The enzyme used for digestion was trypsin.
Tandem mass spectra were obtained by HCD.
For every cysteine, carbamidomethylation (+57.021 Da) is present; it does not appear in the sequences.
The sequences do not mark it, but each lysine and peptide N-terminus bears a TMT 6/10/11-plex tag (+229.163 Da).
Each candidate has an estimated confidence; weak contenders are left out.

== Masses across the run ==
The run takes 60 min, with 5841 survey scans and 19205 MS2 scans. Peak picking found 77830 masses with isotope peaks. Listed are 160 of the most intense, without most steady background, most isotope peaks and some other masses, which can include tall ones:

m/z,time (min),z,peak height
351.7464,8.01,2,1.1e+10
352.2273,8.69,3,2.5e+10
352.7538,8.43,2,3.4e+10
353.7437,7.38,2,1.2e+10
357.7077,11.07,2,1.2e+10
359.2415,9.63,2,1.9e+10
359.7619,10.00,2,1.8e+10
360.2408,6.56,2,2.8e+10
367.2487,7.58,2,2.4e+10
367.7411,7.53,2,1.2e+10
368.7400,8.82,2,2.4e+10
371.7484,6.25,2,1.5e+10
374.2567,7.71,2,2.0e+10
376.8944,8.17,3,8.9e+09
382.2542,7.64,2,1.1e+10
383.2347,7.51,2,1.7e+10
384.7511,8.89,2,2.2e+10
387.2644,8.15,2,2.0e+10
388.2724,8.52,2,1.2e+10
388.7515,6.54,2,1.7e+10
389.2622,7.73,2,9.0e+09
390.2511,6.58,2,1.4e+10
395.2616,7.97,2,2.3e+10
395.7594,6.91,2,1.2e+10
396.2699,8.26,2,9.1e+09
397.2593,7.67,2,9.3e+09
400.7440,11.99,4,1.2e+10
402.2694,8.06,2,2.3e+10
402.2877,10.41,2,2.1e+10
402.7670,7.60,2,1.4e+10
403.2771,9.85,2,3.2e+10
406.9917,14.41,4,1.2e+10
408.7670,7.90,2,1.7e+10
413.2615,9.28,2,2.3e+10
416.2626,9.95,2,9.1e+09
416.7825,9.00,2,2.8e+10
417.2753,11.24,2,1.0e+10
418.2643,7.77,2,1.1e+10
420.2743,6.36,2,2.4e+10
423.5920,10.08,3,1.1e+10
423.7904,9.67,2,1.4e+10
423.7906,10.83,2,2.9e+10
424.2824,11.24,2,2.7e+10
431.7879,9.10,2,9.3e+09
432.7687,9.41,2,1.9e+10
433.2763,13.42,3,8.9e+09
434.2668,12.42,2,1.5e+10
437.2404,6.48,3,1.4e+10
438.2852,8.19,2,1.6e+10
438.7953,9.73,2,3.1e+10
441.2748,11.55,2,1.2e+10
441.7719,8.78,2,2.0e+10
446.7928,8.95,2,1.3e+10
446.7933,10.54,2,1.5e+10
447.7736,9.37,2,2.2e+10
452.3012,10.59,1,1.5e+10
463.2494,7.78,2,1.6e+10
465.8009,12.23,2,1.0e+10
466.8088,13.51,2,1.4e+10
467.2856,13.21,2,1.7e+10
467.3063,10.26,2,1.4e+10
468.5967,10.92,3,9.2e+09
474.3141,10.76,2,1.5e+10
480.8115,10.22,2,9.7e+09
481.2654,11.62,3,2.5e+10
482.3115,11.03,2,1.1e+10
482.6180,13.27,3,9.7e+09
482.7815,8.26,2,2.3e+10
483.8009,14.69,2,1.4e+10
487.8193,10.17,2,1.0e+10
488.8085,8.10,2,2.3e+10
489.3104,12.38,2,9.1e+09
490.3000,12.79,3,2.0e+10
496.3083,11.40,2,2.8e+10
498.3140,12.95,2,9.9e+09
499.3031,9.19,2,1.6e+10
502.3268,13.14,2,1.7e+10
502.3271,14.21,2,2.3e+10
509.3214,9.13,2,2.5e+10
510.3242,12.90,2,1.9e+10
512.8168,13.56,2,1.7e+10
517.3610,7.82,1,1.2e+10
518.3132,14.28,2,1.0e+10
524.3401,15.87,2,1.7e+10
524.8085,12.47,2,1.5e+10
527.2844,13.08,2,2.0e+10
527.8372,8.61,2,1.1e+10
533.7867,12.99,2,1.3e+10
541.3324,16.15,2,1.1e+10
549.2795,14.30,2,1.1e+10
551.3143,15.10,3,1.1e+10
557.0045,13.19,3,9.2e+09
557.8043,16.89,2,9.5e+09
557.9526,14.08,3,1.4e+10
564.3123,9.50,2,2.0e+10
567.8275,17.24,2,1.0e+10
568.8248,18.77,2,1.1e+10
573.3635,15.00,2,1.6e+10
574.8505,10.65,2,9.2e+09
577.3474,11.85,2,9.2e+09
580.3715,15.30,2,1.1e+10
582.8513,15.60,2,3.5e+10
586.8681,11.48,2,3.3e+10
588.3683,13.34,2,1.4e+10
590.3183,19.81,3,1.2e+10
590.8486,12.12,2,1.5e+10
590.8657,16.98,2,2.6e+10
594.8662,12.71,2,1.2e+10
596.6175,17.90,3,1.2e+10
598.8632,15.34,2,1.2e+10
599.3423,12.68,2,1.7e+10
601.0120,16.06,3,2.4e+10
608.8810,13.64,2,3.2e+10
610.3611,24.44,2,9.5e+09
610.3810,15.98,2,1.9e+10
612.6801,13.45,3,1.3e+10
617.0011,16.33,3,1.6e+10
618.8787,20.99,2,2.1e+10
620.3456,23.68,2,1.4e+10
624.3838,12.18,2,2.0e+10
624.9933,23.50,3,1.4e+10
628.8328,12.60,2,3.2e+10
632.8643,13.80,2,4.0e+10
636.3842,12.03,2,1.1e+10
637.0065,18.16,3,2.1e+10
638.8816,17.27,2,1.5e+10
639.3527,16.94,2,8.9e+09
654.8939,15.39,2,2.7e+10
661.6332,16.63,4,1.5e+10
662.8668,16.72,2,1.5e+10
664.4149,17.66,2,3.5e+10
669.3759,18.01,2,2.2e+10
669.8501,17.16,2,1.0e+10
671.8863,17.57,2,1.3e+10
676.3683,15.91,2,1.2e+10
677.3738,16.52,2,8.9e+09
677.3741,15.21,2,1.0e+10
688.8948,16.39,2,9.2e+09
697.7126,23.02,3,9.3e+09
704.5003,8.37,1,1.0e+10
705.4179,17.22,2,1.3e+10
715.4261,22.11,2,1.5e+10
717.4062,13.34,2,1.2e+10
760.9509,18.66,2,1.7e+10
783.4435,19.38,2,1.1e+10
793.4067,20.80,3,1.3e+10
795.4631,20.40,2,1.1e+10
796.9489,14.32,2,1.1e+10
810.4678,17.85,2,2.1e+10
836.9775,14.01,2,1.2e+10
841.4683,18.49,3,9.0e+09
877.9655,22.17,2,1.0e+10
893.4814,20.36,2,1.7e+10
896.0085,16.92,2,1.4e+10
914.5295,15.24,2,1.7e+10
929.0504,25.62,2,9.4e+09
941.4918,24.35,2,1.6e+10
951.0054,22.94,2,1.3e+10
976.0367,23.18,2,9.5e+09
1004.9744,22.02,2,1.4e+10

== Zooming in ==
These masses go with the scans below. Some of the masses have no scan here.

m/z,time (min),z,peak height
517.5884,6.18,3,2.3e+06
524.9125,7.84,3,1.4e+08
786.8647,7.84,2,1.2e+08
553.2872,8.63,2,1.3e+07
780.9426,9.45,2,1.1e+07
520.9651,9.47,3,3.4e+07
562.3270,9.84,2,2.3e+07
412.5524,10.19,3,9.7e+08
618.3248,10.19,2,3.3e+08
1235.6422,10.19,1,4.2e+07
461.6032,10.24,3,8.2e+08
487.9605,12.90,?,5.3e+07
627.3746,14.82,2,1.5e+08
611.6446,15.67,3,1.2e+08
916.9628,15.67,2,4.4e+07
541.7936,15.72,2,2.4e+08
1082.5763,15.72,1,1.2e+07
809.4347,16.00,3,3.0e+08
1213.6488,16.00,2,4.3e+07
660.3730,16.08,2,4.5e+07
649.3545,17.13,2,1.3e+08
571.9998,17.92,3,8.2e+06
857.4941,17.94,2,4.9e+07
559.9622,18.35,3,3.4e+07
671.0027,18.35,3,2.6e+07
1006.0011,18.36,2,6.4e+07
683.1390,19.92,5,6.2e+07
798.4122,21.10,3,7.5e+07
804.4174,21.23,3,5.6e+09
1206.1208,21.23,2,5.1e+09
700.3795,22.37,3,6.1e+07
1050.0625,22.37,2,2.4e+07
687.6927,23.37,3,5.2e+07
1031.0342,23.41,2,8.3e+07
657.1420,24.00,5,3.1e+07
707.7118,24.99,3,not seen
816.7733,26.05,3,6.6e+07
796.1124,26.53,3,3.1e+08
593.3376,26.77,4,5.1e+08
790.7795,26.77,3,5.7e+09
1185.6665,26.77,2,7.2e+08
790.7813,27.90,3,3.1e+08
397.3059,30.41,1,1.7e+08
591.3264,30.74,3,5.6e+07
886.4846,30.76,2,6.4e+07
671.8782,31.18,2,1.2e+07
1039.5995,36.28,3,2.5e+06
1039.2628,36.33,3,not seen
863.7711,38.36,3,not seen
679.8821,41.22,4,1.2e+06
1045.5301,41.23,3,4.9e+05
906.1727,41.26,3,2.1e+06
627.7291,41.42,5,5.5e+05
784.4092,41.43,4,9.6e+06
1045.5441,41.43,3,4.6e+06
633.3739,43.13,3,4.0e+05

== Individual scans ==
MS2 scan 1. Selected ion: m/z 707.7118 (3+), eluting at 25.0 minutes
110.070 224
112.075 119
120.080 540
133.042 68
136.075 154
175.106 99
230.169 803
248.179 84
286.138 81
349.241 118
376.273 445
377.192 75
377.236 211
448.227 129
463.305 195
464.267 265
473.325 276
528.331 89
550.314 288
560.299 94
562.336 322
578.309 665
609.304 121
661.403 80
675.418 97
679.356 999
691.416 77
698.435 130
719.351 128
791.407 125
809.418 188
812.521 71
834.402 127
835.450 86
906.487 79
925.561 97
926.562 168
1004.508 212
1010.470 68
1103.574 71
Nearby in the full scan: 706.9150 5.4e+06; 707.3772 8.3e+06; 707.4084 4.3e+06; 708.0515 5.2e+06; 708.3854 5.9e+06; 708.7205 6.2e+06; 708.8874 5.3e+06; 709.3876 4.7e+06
What each peak is:
376.27,y1
473.33,y2
661.40,y4
609.30,b3
809.42,b5
791.41,b5-H2O
286.14,int(STP)
120.08,imm. F
136.08,imm. Y
230.17,cleaved tag
Proposed peptide: SEYVTVQEFFSTPK isolated at M+1, 0.85

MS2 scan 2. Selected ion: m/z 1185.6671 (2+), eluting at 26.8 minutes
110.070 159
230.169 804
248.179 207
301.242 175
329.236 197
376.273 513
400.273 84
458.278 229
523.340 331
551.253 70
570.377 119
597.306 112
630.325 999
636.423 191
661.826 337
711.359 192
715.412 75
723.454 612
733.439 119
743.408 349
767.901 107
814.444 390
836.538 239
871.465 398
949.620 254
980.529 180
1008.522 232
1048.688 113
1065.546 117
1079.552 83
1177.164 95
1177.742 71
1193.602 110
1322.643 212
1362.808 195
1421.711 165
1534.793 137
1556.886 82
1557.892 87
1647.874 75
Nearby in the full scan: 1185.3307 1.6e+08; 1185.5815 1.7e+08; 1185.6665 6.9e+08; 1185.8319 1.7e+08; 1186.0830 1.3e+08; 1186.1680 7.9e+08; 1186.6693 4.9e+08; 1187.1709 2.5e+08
What each peak is:
376.27,y1
523.34,y2
636.42,y3
723.45,y4
836.54,y5
949.62,y6
1048.69,y7
1362.81,y10
1556.89,y12
329.24,b1
458.28,b2
630.33,b4
743.41,b5
814.44,b6
871.47,b7
1008.52,b8
1065.55,b9
1193.60,b10
597.31,b10++
1322.64,b11
661.83,b11++
1421.71,b12
711.36,b12++
1534.79,b13
767.90,b13++
1647.87,b14
301.24,a1
715.41,a5
980.53,a8
110.07,imm. H
230.17,cleaved tag
1557.89,y12 13C
Proposed peptide: VEGDLAGHGQEVLISLFK, 0.99

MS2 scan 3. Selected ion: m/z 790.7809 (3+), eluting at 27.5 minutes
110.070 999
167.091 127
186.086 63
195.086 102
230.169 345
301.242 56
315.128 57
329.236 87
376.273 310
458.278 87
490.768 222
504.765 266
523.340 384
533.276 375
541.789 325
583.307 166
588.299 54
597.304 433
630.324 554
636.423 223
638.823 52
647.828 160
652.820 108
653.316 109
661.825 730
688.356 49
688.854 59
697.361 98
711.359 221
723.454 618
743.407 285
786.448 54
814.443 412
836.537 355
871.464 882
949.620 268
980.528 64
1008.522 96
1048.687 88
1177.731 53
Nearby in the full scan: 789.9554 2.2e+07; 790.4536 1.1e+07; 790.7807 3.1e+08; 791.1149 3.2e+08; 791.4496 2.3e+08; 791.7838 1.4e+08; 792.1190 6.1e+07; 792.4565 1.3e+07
The same neutral mass as scan 2, in a different charge state. Shared peaks include scan 2's b12++, y1, y2, y3, y4, y5, y6 and y7.
What each peak is:
376.27,y1
523.34,y2
636.42,y3
723.45,y4
836.54,y5
949.62,y6
1048.69,y7
1177.73,y8
329.24,b1
458.28,b2
630.32,b4
743.41,b5
814.44,b6
871.46,b7
1008.52,b8
504.77,b8++
533.28,b9++
597.30,b10++
661.83,b11++
711.36,b12++
588.30,b10-H2O++
652.82,b11-H2O++
653.32,b11-NH3++
301.24,a1
786.45,a6
980.53,a8
167.09,int(GH-CO)
186.09,int(GQ)
195.09,int(GH)
315.13,int(GQE)
110.07,imm. H
230.17,cleaved tag
Proposed peptide: VEGDLAGHGQEVLISLFK, 0.99

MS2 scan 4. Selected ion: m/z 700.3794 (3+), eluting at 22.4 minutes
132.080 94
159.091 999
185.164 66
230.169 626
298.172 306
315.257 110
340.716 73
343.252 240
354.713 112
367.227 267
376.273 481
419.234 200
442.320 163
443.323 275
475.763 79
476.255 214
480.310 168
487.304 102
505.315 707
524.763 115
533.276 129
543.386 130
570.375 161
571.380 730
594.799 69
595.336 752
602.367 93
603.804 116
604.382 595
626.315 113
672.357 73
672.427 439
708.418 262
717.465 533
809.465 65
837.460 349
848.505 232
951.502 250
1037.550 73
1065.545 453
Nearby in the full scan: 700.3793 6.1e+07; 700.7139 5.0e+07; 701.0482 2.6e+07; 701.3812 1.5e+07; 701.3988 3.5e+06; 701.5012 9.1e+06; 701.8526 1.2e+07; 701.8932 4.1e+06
What each peak is:
376.27,y1
505.32,y2
604.38,y3
717.47,y4
848.51,y5
367.23,b1
480.31,b2
595.34,b3
298.17,b3++
708.42,b4
354.71,b4++
837.46,b5
419.23,b5++
951.50,b6
476.26,b6++
1065.55,b7
533.28,b7++
626.32,b8++
487.30,y2-H2O
524.76,b7-NH3++
809.47,a5
1037.55,a7
159.09,imm. W
230.17,cleaved tag
Proposed peptide: HLDLENNWMLVEK, 0.99

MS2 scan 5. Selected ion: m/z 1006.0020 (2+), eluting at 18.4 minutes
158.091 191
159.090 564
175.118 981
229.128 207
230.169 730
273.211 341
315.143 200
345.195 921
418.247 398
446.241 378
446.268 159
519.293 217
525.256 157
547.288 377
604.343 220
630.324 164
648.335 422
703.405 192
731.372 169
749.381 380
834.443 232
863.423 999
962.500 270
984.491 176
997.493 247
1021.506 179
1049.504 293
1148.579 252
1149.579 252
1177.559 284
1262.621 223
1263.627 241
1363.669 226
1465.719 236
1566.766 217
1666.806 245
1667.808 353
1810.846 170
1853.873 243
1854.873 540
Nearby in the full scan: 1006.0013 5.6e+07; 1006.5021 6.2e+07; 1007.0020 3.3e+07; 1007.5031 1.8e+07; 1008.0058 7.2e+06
What each peak is:
175.12,y1
446.27,y4
604.34,y6
703.41,y7
834.44,y8
962.50,y9
1148.58,y10
1262.62,y11
1363.67,y12
345.20,b1
446.24,b2
547.29,b3
648.34,b4
749.38,b5
863.42,b6
1049.50,b7
1177.56,b8
158.09,y1-NH3
229.13,y2-NH3
630.32,b4-H2O
731.37,b5-H2O
418.25,a2
519.29,a3
1021.51,a7
997.49,p-NH3++
315.14,int(WQ)
159.09,imm. W
230.17,cleaved tag
1149.58,y10 13C
1263.63,y11 13C
Proposed peptide: DTTTTNWQMVSATVAR, 0.99

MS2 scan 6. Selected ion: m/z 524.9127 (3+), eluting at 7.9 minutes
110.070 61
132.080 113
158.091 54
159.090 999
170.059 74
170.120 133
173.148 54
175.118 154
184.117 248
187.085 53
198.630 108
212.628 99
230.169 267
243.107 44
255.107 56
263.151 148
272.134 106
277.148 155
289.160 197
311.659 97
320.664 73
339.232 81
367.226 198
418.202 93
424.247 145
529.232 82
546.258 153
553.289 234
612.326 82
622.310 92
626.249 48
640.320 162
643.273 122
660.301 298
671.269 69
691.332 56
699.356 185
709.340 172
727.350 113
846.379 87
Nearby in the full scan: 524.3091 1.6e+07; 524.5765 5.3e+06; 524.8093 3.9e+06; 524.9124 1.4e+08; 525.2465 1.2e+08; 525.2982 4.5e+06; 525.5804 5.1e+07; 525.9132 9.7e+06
What each peak is:
175.12,y1
289.16,y2
418.20,y3
546.26,y4
660.30,y5
846.38,y6
367.23,b1
184.12,b1++
424.25,b2
212.63,b2++
553.29,b3
277.15,b3++
640.32,b4
320.66,b4++
727.35,b5
158.09,y1-NH3
272.13,y2-NH3
529.23,y4-NH3
643.27,y5-NH3
622.31,b4-H2O
311.66,b4-H2O++
709.34,b5-H2O
339.23,a1
612.33,a4
699.36,a5
243.11,int(NQ)
110.07,imm. H
159.09,imm. W
230.17,cleaved tag
Proposed peptide: HGESSWNQENR, 0.99

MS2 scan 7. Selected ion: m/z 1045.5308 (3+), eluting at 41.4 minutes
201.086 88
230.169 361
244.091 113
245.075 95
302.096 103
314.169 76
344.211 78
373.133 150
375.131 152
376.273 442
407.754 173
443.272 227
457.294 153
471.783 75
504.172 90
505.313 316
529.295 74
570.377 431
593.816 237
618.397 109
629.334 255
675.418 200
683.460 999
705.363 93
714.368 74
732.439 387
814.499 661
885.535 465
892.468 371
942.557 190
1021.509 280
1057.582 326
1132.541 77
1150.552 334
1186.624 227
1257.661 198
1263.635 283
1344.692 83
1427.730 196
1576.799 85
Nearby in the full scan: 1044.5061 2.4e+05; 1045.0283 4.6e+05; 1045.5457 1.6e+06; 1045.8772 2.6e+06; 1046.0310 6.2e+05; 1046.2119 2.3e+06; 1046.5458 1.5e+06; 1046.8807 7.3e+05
What each peak is:
376.27,y1
505.31,y2
618.40,y3
675.42,y4
732.44,y5
892.47,y6
1021.51,y7
1150.55,y8
1263.64,y9
1576.80,y12
344.21,b1
457.29,b2
570.38,b3
683.46,b4
814.50,b5
885.54,b6
942.56,b7
1057.58,b8
1186.62,b9
1257.66,b10
1344.69,b11
1132.54,y8-H2O
1427.73,b12-H2O
201.09,int(EA)
244.09,int(AGD)
245.08,int(DE)
302.10,int(GDE)
314.17,int(IAE)
373.13,int(AGDE)
375.13,int(MAGD)
230.17,cleaved tag
Proposed peptide: NILIMAGDEASTIAEIIEECGGLEK, 0.90

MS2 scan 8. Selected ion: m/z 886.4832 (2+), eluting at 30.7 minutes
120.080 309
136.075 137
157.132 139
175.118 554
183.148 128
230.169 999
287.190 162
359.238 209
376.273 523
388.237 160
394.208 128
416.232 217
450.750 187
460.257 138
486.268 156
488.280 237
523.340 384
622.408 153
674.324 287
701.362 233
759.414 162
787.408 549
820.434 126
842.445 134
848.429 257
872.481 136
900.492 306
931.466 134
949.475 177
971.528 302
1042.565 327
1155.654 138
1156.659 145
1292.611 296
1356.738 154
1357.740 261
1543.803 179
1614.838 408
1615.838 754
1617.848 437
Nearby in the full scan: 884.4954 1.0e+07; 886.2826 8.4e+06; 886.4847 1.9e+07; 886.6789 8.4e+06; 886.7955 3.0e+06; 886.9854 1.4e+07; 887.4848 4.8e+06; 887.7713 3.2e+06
What each peak is:
175.12,y1
359.24,y3
488.28,y4
872.48,y8
1356.74,y14
287.19,b1
416.23,b2
674.32,b6
787.41,b7
900.49,b8
971.53,b9
1042.57,b10
1155.65,b11
388.24,a2
759.41,a7
230.17,cleaved tag
1156.66,b11 13C
Proposed peptide: GEGGSGLLAAIEEAIR, 0.99

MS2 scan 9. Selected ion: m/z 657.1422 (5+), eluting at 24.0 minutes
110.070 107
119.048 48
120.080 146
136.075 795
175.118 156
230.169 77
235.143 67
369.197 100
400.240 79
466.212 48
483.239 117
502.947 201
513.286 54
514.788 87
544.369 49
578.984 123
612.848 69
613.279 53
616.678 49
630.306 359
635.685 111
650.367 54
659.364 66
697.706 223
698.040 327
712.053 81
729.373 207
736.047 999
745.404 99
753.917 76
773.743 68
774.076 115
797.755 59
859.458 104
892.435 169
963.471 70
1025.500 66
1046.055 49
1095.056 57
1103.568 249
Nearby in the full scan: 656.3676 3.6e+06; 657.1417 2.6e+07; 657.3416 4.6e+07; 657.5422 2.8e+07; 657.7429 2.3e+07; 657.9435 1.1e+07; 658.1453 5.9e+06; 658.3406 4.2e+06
What each peak is:
175.12,y1
369.20,y3
483.24,y4
630.31,y5
729.37,y6
892.44,y7
963.47,y8
400.24,b5++
513.29,b7++
753.92,b11++
502.95,b11+++
578.98,b13+++
616.68,b14+++
635.69,b15+++
659.36,b16+++
1046.06,b17++
697.71,b17+++
1103.57,b18++
736.05,b18+++
773.74,b19+++
466.21,y4-NH3
613.28,y5-NH3
745.40,b11-NH3++
859.46,b13-NH3++
1095.06,b18-NH3++
110.07,imm. H
120.08,imm. F
136.08,imm. Y
230.17,cleaved tag
698.04,b17+++ 13C
774.08,b19+++ 13C
Proposed peptide: VGWARPELRPDVELGADDLAYVFNGHR, 0.99

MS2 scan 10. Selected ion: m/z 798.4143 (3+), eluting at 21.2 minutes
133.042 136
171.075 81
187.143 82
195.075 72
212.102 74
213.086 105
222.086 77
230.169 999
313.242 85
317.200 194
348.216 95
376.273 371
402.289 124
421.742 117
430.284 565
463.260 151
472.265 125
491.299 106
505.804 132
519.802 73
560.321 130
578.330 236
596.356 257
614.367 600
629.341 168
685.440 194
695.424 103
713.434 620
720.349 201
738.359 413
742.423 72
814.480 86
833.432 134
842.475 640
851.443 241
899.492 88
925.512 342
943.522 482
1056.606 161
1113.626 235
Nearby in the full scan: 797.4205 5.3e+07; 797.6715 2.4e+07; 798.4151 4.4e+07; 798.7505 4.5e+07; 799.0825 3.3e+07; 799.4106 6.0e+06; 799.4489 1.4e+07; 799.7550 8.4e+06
What each peak is:
376.27,y1
491.30,y2
578.33,y3
738.36,y4
851.44,y5
317.20,b1
430.28,b2
614.37,b4
713.43,b5
842.48,b6
943.52,b7
1056.61,b8
1113.63,b9
560.32,y3-H2O
720.35,y4-H2O
833.43,y5-H2O
596.36,b4-H2O
695.42,b5-H2O
925.51,b7-H2O
402.29,a2
685.44,a5
814.48,a6
171.08,int(T[Dehydrated]S)
133.04,imm. C(cam)
230.17,cleaved tag
Proposed peptide: SLPSVETLGCT[Dehydrated]SVICSDK, 0.50; or SLPSVETLGCTS[Dehydrated]VICSDK, 0.40
The peaks do not settle the modification site.

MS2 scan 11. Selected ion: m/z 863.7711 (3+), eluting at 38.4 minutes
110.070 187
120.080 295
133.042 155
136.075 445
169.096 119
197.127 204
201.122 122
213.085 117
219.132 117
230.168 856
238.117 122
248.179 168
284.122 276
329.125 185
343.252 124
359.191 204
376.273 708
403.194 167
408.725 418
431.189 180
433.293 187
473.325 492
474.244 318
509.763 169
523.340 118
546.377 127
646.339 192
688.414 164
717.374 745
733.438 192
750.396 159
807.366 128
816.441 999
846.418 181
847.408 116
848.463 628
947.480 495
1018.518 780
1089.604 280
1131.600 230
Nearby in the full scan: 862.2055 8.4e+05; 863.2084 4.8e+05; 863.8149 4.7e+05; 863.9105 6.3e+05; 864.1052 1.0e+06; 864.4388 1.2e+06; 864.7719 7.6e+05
What each peak is:
219.13,y2
646.34,b4
717.37,b5
816.44,b6
947.48,b7
1018.52,b8
1131.60,b9
201.12,y2-H2O
329.13,int(PAC)
431.19,int(EAVM)
133.04,imm. C(cam)
230.17,cleaved tag
Proposed peptide: MGVEAVMALLEGTPDTPACVVSL, 0.90

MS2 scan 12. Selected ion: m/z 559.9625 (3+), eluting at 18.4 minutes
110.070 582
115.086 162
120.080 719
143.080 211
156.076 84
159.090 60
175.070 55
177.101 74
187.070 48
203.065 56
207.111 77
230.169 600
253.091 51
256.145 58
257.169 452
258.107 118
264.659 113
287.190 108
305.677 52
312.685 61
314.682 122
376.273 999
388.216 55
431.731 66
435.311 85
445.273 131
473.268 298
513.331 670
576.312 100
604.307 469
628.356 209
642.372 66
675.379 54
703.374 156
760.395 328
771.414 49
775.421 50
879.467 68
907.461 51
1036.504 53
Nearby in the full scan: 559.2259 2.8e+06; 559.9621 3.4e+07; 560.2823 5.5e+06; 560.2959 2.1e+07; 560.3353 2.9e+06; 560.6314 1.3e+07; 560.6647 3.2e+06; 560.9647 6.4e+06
What each peak is:
376.27,y1
513.33,y2
257.17,y2++
642.37,y3
771.41,y4
287.19,b1
473.27,b2
604.31,b3
703.37,b4
760.40,b5
907.46,b6
1036.50,b7
312.69,y3-H2O++
445.27,a2
576.31,a3
675.38,a4
879.47,a6
110.07,imm. H
120.08,imm. F
159.09,imm. W
230.17,cleaved tag
Proposed peptide: GWMVGFEEHK, 0.99

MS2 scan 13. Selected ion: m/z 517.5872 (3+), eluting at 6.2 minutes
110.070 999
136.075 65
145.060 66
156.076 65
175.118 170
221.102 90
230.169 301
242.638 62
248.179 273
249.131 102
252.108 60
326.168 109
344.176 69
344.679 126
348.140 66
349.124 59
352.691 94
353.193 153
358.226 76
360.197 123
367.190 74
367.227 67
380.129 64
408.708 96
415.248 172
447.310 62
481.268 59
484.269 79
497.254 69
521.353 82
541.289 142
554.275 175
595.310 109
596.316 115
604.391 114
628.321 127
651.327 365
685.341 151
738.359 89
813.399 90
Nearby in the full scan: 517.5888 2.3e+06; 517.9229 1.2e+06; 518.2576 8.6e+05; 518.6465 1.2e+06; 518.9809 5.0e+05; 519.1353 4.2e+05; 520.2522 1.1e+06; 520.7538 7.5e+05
What each peak is:
175.12,y1
360.20,y3
497.25,y4
249.13,y4++
554.28,y5
651.33,y6
326.17,y6++
738.36,y7
358.23,b1
415.25,b2
484.27,b3
541.29,b4
628.32,b5
685.34,b6
813.40,b7
145.06,int(GS)
252.11,int(GHG)
110.07,imm. H
230.17,cleaved tag
Proposed peptide: QGS[Dehydrated]GSGQSPGHGQR, 0.85; or QGSGS[Dehydrated]GQSPGHGQR, 0.05
The peaks do not settle the modification site.

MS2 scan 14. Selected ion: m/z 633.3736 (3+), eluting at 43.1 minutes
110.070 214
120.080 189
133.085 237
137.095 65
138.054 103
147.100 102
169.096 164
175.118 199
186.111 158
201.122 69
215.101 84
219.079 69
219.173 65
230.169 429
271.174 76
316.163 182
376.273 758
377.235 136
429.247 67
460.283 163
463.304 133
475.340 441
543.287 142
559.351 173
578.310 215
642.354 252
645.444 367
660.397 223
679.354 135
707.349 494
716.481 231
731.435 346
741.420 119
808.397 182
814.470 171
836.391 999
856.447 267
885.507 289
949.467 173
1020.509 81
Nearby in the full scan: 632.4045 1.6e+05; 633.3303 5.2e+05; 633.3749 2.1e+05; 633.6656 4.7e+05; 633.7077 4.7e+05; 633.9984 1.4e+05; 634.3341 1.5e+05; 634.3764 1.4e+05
What each peak is: -
Proposed peptide: no reliable match

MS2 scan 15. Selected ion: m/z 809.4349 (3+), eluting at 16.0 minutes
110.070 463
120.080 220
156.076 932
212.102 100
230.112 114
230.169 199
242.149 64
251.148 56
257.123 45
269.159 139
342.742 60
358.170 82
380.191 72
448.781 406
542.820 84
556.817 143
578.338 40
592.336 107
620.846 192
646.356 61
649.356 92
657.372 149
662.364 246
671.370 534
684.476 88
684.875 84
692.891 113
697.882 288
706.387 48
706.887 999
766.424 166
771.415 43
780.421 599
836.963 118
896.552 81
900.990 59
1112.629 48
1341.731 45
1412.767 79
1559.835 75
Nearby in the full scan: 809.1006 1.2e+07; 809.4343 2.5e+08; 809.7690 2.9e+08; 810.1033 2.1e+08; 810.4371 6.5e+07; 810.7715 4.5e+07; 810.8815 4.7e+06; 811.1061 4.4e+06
What each peak is:
156.08,y1
269.16,y2
684.48,b2
342.74,b2++
896.55,b4
448.78,b4++
1112.63,b6
556.82,b6++
592.34,b7++
620.85,b8++
1341.73,b9
671.37,b9++
1412.77,b10
706.89,b10++
1559.84,b11
780.42,b11++
836.96,b12++
900.99,b13++
251.15,y2-H2O
380.19,y3-NH3
662.36,b9-H2O++
697.88,b10-H2O++
771.42,b11-H2O++
212.10,int(QT-H2O)
230.11,int(QT)
242.15,int(IQ)
257.12,int(QQ)
358.17,int(QTQ)
657.37,int(KPDS)
110.07,imm. H
120.08,imm. F
230.17,cleaved tag
Proposed peptide: PKPDSEAGTAFIQTQQLH, 0.99

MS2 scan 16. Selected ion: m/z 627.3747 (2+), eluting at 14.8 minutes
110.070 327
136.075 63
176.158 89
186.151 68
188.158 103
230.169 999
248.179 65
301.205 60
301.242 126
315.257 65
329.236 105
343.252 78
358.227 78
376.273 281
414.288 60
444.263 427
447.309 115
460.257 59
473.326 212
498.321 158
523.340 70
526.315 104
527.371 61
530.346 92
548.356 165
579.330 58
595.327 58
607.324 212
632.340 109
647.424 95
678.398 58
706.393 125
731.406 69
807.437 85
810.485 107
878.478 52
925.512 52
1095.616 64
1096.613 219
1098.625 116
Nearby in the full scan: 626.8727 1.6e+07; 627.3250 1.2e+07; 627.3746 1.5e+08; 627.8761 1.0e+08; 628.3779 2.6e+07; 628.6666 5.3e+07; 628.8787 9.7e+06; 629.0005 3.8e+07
What each peak is:
376.27,y1
447.31,y2
548.36,y3
647.42,y4
810.49,y5
925.51,y6
329.24,b1
444.26,b2
607.32,b3
706.39,b4
807.44,b5
878.48,b6
530.35,y3-H2O
301.24,a1
579.33,a3
678.40,a4
136.08,imm. Y
230.17,cleaved tag
Proposed peptide: VDYVTAK, 0.99

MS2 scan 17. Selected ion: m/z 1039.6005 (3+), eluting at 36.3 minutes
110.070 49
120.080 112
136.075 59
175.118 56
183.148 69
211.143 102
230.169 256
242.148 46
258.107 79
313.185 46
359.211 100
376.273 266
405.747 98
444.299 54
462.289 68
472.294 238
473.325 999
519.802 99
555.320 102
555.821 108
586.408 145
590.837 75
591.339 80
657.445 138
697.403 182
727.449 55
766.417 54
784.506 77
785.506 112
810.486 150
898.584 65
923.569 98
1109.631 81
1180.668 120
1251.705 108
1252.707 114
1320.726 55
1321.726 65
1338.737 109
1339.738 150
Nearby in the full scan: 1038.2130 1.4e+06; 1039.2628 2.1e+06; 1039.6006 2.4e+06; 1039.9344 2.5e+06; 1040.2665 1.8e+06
What each peak is:
376.27,y1
473.33,y2
586.41,y3
657.45,y4
785.51,y5
898.58,y6
359.21,b1
472.29,b2
697.40,b4
810.49,b5
923.57,b6
1109.63,b8
1180.67,b9
1251.71,b10
1338.74,b11
1320.73,b11-H2O
444.30,a2
183.15,int(IP-CO)
211.14,int(IP)
242.15,int(QL)
258.11,int(EQ)
313.19,int(LQA)
230.17,cleaved tag
1252.71,b10 13C
1321.73,b11-H2O 13C
1339.74,b11 13C
Proposed peptide: EIPQLLDAAASPLIAEQEVLQALPK isolated at M+1, 0.99

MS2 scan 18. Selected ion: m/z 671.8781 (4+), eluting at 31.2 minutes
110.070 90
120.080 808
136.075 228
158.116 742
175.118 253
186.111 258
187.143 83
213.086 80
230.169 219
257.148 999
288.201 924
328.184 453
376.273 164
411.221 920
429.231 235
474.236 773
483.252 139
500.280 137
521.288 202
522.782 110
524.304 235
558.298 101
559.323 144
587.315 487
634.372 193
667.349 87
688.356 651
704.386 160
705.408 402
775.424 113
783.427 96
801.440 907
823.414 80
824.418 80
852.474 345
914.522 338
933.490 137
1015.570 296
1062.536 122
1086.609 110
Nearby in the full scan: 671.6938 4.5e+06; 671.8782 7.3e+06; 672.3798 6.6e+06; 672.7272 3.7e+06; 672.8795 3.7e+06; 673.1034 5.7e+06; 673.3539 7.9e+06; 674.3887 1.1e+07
What each peak is: -
Proposed peptide: no reliable match

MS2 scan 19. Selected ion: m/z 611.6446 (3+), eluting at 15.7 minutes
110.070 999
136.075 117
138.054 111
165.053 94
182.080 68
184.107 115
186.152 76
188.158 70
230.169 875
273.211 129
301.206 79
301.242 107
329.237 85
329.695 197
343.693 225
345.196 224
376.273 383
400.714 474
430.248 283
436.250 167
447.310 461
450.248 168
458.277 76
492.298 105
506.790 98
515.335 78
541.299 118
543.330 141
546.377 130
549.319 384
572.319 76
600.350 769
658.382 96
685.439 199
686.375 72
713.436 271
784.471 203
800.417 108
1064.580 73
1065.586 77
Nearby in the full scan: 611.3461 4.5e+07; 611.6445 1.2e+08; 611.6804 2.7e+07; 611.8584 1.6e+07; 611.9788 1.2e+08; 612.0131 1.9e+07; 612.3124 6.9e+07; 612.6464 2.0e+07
What each peak is:
182.08,y1
329.24,b1
492.30,b2
549.32,b3
686.38,b4
343.69,b4++
800.42,b5
400.71,b5++
450.25,b6++
506.79,b7++
541.30,b8-H2O++
301.24,a1
658.38,a4
110.07,imm. H
136.08,imm. Y
230.17,cleaved tag
Proposed peptide: VYGHNVISHNGMIY, 0.99

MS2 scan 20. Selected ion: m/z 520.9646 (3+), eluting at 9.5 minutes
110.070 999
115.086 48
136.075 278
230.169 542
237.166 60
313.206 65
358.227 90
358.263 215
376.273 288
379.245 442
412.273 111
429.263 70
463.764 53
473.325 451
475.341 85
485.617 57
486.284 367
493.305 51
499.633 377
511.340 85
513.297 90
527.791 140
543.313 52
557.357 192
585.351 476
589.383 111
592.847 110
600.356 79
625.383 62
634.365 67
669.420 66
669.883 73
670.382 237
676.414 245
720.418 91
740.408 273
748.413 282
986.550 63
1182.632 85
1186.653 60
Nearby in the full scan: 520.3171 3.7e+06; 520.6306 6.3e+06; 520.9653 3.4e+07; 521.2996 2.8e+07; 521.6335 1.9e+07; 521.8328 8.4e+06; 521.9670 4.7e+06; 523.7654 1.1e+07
What each peak is:
376.27,y1
475.34,y2
589.38,y3
676.41,y4
358.23,b1
429.26,b2
486.28,b3
585.35,b4
748.41,b5
358.26,y1-H2O
557.36,a4
720.42,a5
110.07,imm. H
136.08,imm. Y
230.17,cleaved tag
Proposed peptide: QAGVYHSNVK, 0.99

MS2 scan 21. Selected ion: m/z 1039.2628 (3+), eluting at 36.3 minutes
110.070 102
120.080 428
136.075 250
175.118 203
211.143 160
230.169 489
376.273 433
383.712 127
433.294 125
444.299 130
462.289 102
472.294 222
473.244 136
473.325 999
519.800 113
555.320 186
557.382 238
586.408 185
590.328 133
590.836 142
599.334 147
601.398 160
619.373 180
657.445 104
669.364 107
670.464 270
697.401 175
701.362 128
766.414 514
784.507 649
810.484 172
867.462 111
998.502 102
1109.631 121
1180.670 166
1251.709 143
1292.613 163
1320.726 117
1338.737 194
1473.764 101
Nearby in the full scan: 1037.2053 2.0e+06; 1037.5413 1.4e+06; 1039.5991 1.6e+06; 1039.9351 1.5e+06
What each peak is:
376.27,y1
473.33,y2
586.41,y3
657.45,y4
472.29,b2
697.40,b4
810.48,b5
1109.63,b8
1180.67,b9
1251.71,b10
1338.74,b11
619.37,y9-NH3++
1320.73,b11-H2O
444.30,a2
230.17,cleaved tag
Proposed peptide: EIPQLLDAAASPLIAEQEVLQALPK, 0.90

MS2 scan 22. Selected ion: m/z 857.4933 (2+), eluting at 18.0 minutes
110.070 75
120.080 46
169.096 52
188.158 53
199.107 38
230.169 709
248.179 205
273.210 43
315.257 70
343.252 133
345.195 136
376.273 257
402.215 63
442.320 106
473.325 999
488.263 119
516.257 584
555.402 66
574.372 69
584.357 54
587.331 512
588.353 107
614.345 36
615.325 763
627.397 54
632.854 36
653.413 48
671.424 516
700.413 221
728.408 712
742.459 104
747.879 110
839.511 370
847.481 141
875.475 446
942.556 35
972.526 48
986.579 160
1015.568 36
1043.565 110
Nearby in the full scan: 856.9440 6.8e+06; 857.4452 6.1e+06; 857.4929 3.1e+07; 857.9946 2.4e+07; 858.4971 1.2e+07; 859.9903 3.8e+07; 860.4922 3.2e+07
What each peak is:
376.27,y1
473.33,y2
574.37,y3
671.42,y4
742.46,y5
839.51,y6
986.58,y7
345.20,b1
402.22,b2
516.26,b3
615.33,b4
728.41,b5
875.48,b6
972.53,b7
1043.57,b8
653.41,y4-H2O
488.26,a3
587.33,a4
700.41,a5
847.48,a6
1015.57,a8
169.10,int(PA)
199.11,int(PT)
120.08,imm. F
230.17,cleaved tag
Proposed peptide: DGNVIFPAPTPK, 0.99

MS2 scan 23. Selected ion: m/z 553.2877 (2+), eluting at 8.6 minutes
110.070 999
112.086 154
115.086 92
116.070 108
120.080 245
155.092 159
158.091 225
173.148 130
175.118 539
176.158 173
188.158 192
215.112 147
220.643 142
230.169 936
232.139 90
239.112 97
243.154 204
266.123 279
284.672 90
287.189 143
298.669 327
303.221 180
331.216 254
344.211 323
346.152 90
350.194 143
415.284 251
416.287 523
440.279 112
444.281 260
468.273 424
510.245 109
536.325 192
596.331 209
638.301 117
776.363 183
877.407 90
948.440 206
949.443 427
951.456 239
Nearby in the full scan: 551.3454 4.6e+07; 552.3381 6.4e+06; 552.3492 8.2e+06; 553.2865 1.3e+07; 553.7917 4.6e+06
What each peak is:
175.12,y1
232.14,y2
510.25,y4
638.30,y5
331.22,b1
468.27,b2
596.33,b3
158.09,y1-NH3
215.11,y2-NH3
346.15,y3-NH3
303.22,a1
440.28,a2
110.07,imm. H
112.09,imm. R-NH3
120.08,imm. F
230.17,cleaved tag
Proposed peptide: THQFMGR, 0.99

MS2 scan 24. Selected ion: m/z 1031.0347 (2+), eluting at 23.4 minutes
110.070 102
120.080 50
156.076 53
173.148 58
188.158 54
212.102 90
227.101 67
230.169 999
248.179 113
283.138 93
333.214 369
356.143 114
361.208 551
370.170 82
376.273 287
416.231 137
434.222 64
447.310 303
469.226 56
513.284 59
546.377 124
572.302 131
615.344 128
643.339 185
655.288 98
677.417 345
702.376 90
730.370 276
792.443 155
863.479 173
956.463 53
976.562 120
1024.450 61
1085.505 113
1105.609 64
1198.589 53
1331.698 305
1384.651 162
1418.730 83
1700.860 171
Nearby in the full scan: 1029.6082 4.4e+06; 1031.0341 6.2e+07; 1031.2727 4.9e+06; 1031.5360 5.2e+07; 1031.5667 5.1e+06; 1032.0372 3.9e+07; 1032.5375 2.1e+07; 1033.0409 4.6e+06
What each peak is:
376.27,y1
447.31,y2
546.38,y3
677.42,y4
792.44,y5
863.48,y6
976.56,y7
1105.61,y8
1331.70,y10
1418.73,y11
1700.86,y14
361.21,b1
572.30,b3
643.34,b4
730.37,b5
956.46,b7
1085.51,b8
1198.59,b9
1384.65,b11
333.21,a1
615.34,a4
702.38,a5
212.10,int(PN)
227.10,int(PE)
283.14,int(PNA)
356.14,int(PEE)
370.17,int(PNAS)
469.23,int(PEEL)
655.29,int(PEELAD)
230.17,cleaved tag
Proposed peptide: MPNASPEELADMVAK, 0.99

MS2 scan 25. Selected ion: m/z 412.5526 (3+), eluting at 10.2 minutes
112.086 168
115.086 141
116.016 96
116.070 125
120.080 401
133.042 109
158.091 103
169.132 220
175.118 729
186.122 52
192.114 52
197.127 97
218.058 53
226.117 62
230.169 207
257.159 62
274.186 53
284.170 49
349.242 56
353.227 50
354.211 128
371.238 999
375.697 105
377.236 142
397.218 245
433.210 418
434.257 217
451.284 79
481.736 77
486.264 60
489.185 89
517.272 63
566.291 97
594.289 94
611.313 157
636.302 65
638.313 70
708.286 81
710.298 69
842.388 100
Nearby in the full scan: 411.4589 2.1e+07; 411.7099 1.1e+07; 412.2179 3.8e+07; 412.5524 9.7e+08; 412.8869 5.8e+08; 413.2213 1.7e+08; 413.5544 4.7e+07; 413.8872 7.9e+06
What each peak is:
175.12,y1
274.19,y2
371.24,y3
186.12,y3++
486.26,y4
377.24,b1
434.26,b2
594.29,b3
375.70,b4++
433.21,b5++
481.74,b6++
158.09,y1-NH3
257.16,y2-NH3
353.23,y3-H2O
354.21,y3-NH3
842.39,y7-NH3
349.24,a1
566.29,a3
169.13,int(PV-CO)
197.13,int(PV)
218.06,int(GC)
489.19,int(GCRD)
112.09,imm. R-NH3
120.08,imm. F
133.04,imm. C(cam)
230.17,cleaved tag
Proposed peptide: FGCRDPVR, 0.99

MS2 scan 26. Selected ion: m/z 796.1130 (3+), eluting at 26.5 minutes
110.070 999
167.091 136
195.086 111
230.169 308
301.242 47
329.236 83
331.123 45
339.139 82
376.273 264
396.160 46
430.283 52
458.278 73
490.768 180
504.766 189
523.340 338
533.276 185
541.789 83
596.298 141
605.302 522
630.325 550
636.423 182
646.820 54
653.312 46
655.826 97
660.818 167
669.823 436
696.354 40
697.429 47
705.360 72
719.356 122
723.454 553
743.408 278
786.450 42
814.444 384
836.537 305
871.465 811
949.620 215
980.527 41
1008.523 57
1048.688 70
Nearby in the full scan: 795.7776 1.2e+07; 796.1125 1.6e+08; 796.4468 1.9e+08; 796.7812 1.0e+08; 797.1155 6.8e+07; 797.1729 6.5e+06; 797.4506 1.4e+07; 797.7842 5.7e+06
What each peak is: -
Proposed peptide: no confident match

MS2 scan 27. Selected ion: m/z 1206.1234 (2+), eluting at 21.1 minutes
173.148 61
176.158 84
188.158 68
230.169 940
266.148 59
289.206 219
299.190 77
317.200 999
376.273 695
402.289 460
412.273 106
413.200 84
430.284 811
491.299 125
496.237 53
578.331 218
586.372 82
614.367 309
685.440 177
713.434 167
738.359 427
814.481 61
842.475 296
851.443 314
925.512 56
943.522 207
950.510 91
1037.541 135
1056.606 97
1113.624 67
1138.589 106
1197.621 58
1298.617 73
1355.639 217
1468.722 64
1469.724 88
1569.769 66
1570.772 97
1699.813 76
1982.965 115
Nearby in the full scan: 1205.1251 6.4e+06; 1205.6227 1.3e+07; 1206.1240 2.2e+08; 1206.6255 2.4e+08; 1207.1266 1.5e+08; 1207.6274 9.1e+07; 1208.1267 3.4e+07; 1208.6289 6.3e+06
What each peak is:
376.27,y1
491.30,y2
578.33,y3
738.36,y4
851.44,y5
950.51,y6
1037.54,y7
1138.59,y8
1298.62,y9
1355.64,y10
1468.72,y11
1569.77,y12
317.20,b1
430.28,b2
614.37,b4
713.43,b5
842.48,b6
943.52,b7
1056.61,b8
1113.62,b9
412.27,b2-H2O
925.51,b7-H2O
289.21,a1
402.29,a2
586.37,a4
685.44,a5
814.48,a6
413.20,int(PSVE)
230.17,cleaved tag
1469.72,y11 13C
1570.77,y12 13C
Proposed peptide: SLPSVETLGCTSVICSDK, 0.99

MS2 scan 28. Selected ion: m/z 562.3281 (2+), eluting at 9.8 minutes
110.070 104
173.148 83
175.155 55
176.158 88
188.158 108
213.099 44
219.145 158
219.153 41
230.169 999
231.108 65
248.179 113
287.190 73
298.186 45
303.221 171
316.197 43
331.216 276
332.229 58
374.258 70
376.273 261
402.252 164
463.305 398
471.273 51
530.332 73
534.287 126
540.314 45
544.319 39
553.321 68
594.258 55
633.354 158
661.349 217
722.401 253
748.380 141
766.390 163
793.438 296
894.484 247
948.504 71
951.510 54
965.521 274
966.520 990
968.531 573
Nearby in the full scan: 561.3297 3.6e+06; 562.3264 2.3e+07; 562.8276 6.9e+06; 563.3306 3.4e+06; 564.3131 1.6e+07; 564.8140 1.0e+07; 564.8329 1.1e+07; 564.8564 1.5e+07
What each peak is: -
Proposed peptide: no peptide assigned

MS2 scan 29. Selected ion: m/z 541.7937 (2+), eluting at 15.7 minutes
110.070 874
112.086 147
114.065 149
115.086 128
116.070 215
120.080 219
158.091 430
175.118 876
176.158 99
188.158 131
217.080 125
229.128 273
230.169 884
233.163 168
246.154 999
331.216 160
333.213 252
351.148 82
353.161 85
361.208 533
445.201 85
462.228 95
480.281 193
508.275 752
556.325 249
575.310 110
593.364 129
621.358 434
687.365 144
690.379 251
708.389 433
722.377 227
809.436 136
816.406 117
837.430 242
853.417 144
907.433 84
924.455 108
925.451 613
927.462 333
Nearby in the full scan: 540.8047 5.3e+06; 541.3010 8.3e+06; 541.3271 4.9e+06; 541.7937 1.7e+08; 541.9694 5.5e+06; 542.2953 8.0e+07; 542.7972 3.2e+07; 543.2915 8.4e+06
What each peak is:
175.12,y1
246.15,y2
462.23,y4
575.31,y5
722.38,y6
361.21,b1
508.28,b2
621.36,b3
708.39,b4
837.43,b5
158.09,y1-NH3
229.13,y2-NH3
445.20,y4-NH3
690.38,b4-H2O
333.21,a1
480.28,a2
593.36,a3
809.44,a5
217.08,int(SE)
112.09,imm. R-NH3
120.08,imm. F
230.17,cleaved tag
Proposed peptide: MFISEAR, 0.99

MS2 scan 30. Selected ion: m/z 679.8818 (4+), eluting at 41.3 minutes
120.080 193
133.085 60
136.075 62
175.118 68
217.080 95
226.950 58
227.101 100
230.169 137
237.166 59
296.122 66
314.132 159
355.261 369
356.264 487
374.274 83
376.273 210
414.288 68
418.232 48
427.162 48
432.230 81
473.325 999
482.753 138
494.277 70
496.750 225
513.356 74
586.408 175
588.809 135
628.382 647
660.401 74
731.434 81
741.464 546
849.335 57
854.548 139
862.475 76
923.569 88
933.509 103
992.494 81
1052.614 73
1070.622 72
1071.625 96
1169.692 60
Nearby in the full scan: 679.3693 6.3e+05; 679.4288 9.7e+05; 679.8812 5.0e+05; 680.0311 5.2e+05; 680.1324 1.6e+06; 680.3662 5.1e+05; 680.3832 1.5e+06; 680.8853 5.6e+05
What each peak is:
376.27,y1
473.33,y2
237.17,y2++
586.41,y3
414.29,b2
513.36,b3
628.38,b4
741.46,b5
854.55,b6
1070.62,b8
1169.69,b9
923.57,b7-H2O
1052.61,b8-H2O
217.08,int(SE)
227.10,int(PE)
296.12,int(PES-H2O)
314.13,int(PES)
120.08,imm. F
230.17,cleaved tag
1071.63,b8 13C
Proposed peptide: ALVDILSEVPESMFQEILPK, 0.99

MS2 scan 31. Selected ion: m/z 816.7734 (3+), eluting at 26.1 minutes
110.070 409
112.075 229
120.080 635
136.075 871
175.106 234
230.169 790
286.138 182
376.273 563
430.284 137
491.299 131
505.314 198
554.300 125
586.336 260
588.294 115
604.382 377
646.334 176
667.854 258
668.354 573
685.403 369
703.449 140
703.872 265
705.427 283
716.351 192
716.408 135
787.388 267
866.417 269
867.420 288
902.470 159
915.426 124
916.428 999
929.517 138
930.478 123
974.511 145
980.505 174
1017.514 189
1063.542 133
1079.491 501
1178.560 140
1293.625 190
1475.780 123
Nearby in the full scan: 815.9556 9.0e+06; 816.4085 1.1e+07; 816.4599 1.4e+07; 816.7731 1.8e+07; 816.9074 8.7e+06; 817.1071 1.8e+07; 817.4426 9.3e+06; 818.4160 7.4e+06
What each peak is:
376.27,y1
505.31,y2
604.38,y3
705.43,y4
929.52,y6
586.34,b3
685.40,b4
930.48,b6
1017.51,b7
1293.63,b9
110.07,imm. H
120.08,imm. F
230.17,cleaved tag
Proposed peptide: NIEVMNSFELLSHTVEK, 0.99

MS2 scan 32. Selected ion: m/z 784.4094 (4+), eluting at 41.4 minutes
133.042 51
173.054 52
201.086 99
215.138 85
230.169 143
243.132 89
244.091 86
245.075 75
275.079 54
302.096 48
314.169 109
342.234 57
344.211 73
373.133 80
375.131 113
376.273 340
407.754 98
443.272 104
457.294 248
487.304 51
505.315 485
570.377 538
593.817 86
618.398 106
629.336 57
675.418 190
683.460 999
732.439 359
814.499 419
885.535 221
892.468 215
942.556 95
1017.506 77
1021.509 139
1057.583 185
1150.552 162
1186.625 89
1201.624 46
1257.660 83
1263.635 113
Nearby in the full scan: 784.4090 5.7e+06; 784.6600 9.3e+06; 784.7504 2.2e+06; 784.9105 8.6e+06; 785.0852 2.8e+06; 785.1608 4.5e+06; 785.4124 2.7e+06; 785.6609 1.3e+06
Same neutral mass as scan 7, at another charge and at about the same time. Shared peaks include scan 7's y2, y3, y4, y5, y6, y7, y8 and y9.
What each peak is:
376.27,y1
505.32,y2
618.40,y3
675.42,y4
732.44,y5
892.47,y6
1021.51,y7
1150.55,y8
1263.64,y9
344.21,b1
457.29,b2
570.38,b3
683.46,b4
814.50,b5
885.54,b6
942.56,b7
1057.58,b8
1186.63,b9
1257.66,b10
487.30,y2-H2O
173.05,int(GD)
201.09,int(EA)
215.14,int(TI)
243.13,int(EI)
244.09,int(AGD)
245.08,int(DE)
275.08,int(CGG)
302.10,int(GDE)
314.17,int(IAE)
373.13,int(AGDE)
375.13,int(MAGD)
133.04,imm. C(cam)
230.17,cleaved tag
Proposed peptide: NILIMAGDEASTIAEIIEECGGLEK, 0.99

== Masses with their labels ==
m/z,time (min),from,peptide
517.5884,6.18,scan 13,QGS[Dehydrated]GSGQSPGHGQR (site uncertain)
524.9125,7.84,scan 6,HGESSWNQENR
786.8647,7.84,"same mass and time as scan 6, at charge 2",HGESSWNQENR
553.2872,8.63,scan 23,THQFMGR
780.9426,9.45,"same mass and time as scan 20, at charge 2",QAGVYHSNVK
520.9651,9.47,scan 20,QAGVYHSNVK
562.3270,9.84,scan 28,unassigned
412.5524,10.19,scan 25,FGCRDPVR
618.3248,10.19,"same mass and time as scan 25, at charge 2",FGCRDPVR
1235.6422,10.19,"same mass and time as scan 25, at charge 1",FGCRDPVR
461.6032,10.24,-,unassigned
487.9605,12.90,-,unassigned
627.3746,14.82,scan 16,VDYVTAK
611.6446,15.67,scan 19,VYGHNVISHNGMIY
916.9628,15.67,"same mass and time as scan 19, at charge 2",VYGHNVISHNGMIY
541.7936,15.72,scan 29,MFISEAR
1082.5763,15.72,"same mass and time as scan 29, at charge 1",MFISEAR
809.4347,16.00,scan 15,PKPDSEAGTAFIQTQQLH
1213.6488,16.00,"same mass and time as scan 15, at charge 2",PKPDSEAGTAFIQTQQLH
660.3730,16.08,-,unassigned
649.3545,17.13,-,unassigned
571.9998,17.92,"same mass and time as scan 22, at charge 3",DGNVIFPAPTPK
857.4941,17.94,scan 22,DGNVIFPAPTPK
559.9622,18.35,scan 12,GWMVGFEEHK
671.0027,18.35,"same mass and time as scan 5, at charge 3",DTTTTNWQMVSATVAR
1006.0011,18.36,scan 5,DTTTTNWQMVSATVAR
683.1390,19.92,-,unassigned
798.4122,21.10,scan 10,SLPSVETLGCT[Dehydrated]SVICSDK (site uncertain)
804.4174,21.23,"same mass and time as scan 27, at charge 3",SLPSVETLGCTSVICSDK
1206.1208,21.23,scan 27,SLPSVETLGCTSVICSDK
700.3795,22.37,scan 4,HLDLENNWMLVEK
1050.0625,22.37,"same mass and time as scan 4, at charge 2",HLDLENNWMLVEK
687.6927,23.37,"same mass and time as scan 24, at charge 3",MPNASPEELADMVAK
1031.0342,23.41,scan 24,MPNASPEELADMVAK
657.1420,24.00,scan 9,VGWARPELRPDVELGADDLAYVFNGHR
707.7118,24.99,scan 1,SEYVTVQEFFSTPK isolated at M+1
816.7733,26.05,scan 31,NIEVMNSFELLSHTVEK
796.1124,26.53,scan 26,unassigned
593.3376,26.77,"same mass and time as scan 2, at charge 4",VEGDLAGHGQEVLISLFK
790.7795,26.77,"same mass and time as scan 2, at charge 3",VEGDLAGHGQEVLISLFK
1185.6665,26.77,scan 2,VEGDLAGHGQEVLISLFK
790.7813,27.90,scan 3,VEGDLAGHGQEVLISLFK
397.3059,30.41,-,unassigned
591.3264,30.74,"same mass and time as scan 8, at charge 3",GEGGSGLLAAIEEAIR
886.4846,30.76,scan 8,GEGGSGLLAAIEEAIR
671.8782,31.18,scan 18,unassigned
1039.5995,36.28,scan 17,EIPQLLDAAASPLIAEQEVLQALPK isolated at M+1
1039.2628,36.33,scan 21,EIPQLLDAAASPLIAEQEVLQALPK
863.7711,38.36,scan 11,MGVEAVMALLEGTPDTPACVVSL
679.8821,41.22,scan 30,ALVDILSEVPESMFQEILPK
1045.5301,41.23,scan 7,NILIMAGDEASTIAEIIEECGGLEK
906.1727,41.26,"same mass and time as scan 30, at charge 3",ALVDILSEVPESMFQEILPK
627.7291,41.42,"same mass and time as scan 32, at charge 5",NILIMAGDEASTIAEIIEECGGLEK
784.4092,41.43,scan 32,NILIMAGDEASTIAEIIEECGGLEK
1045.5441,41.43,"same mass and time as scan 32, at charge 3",NILIMAGDEASTIAEIIEECGGLEK
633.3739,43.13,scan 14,unassigned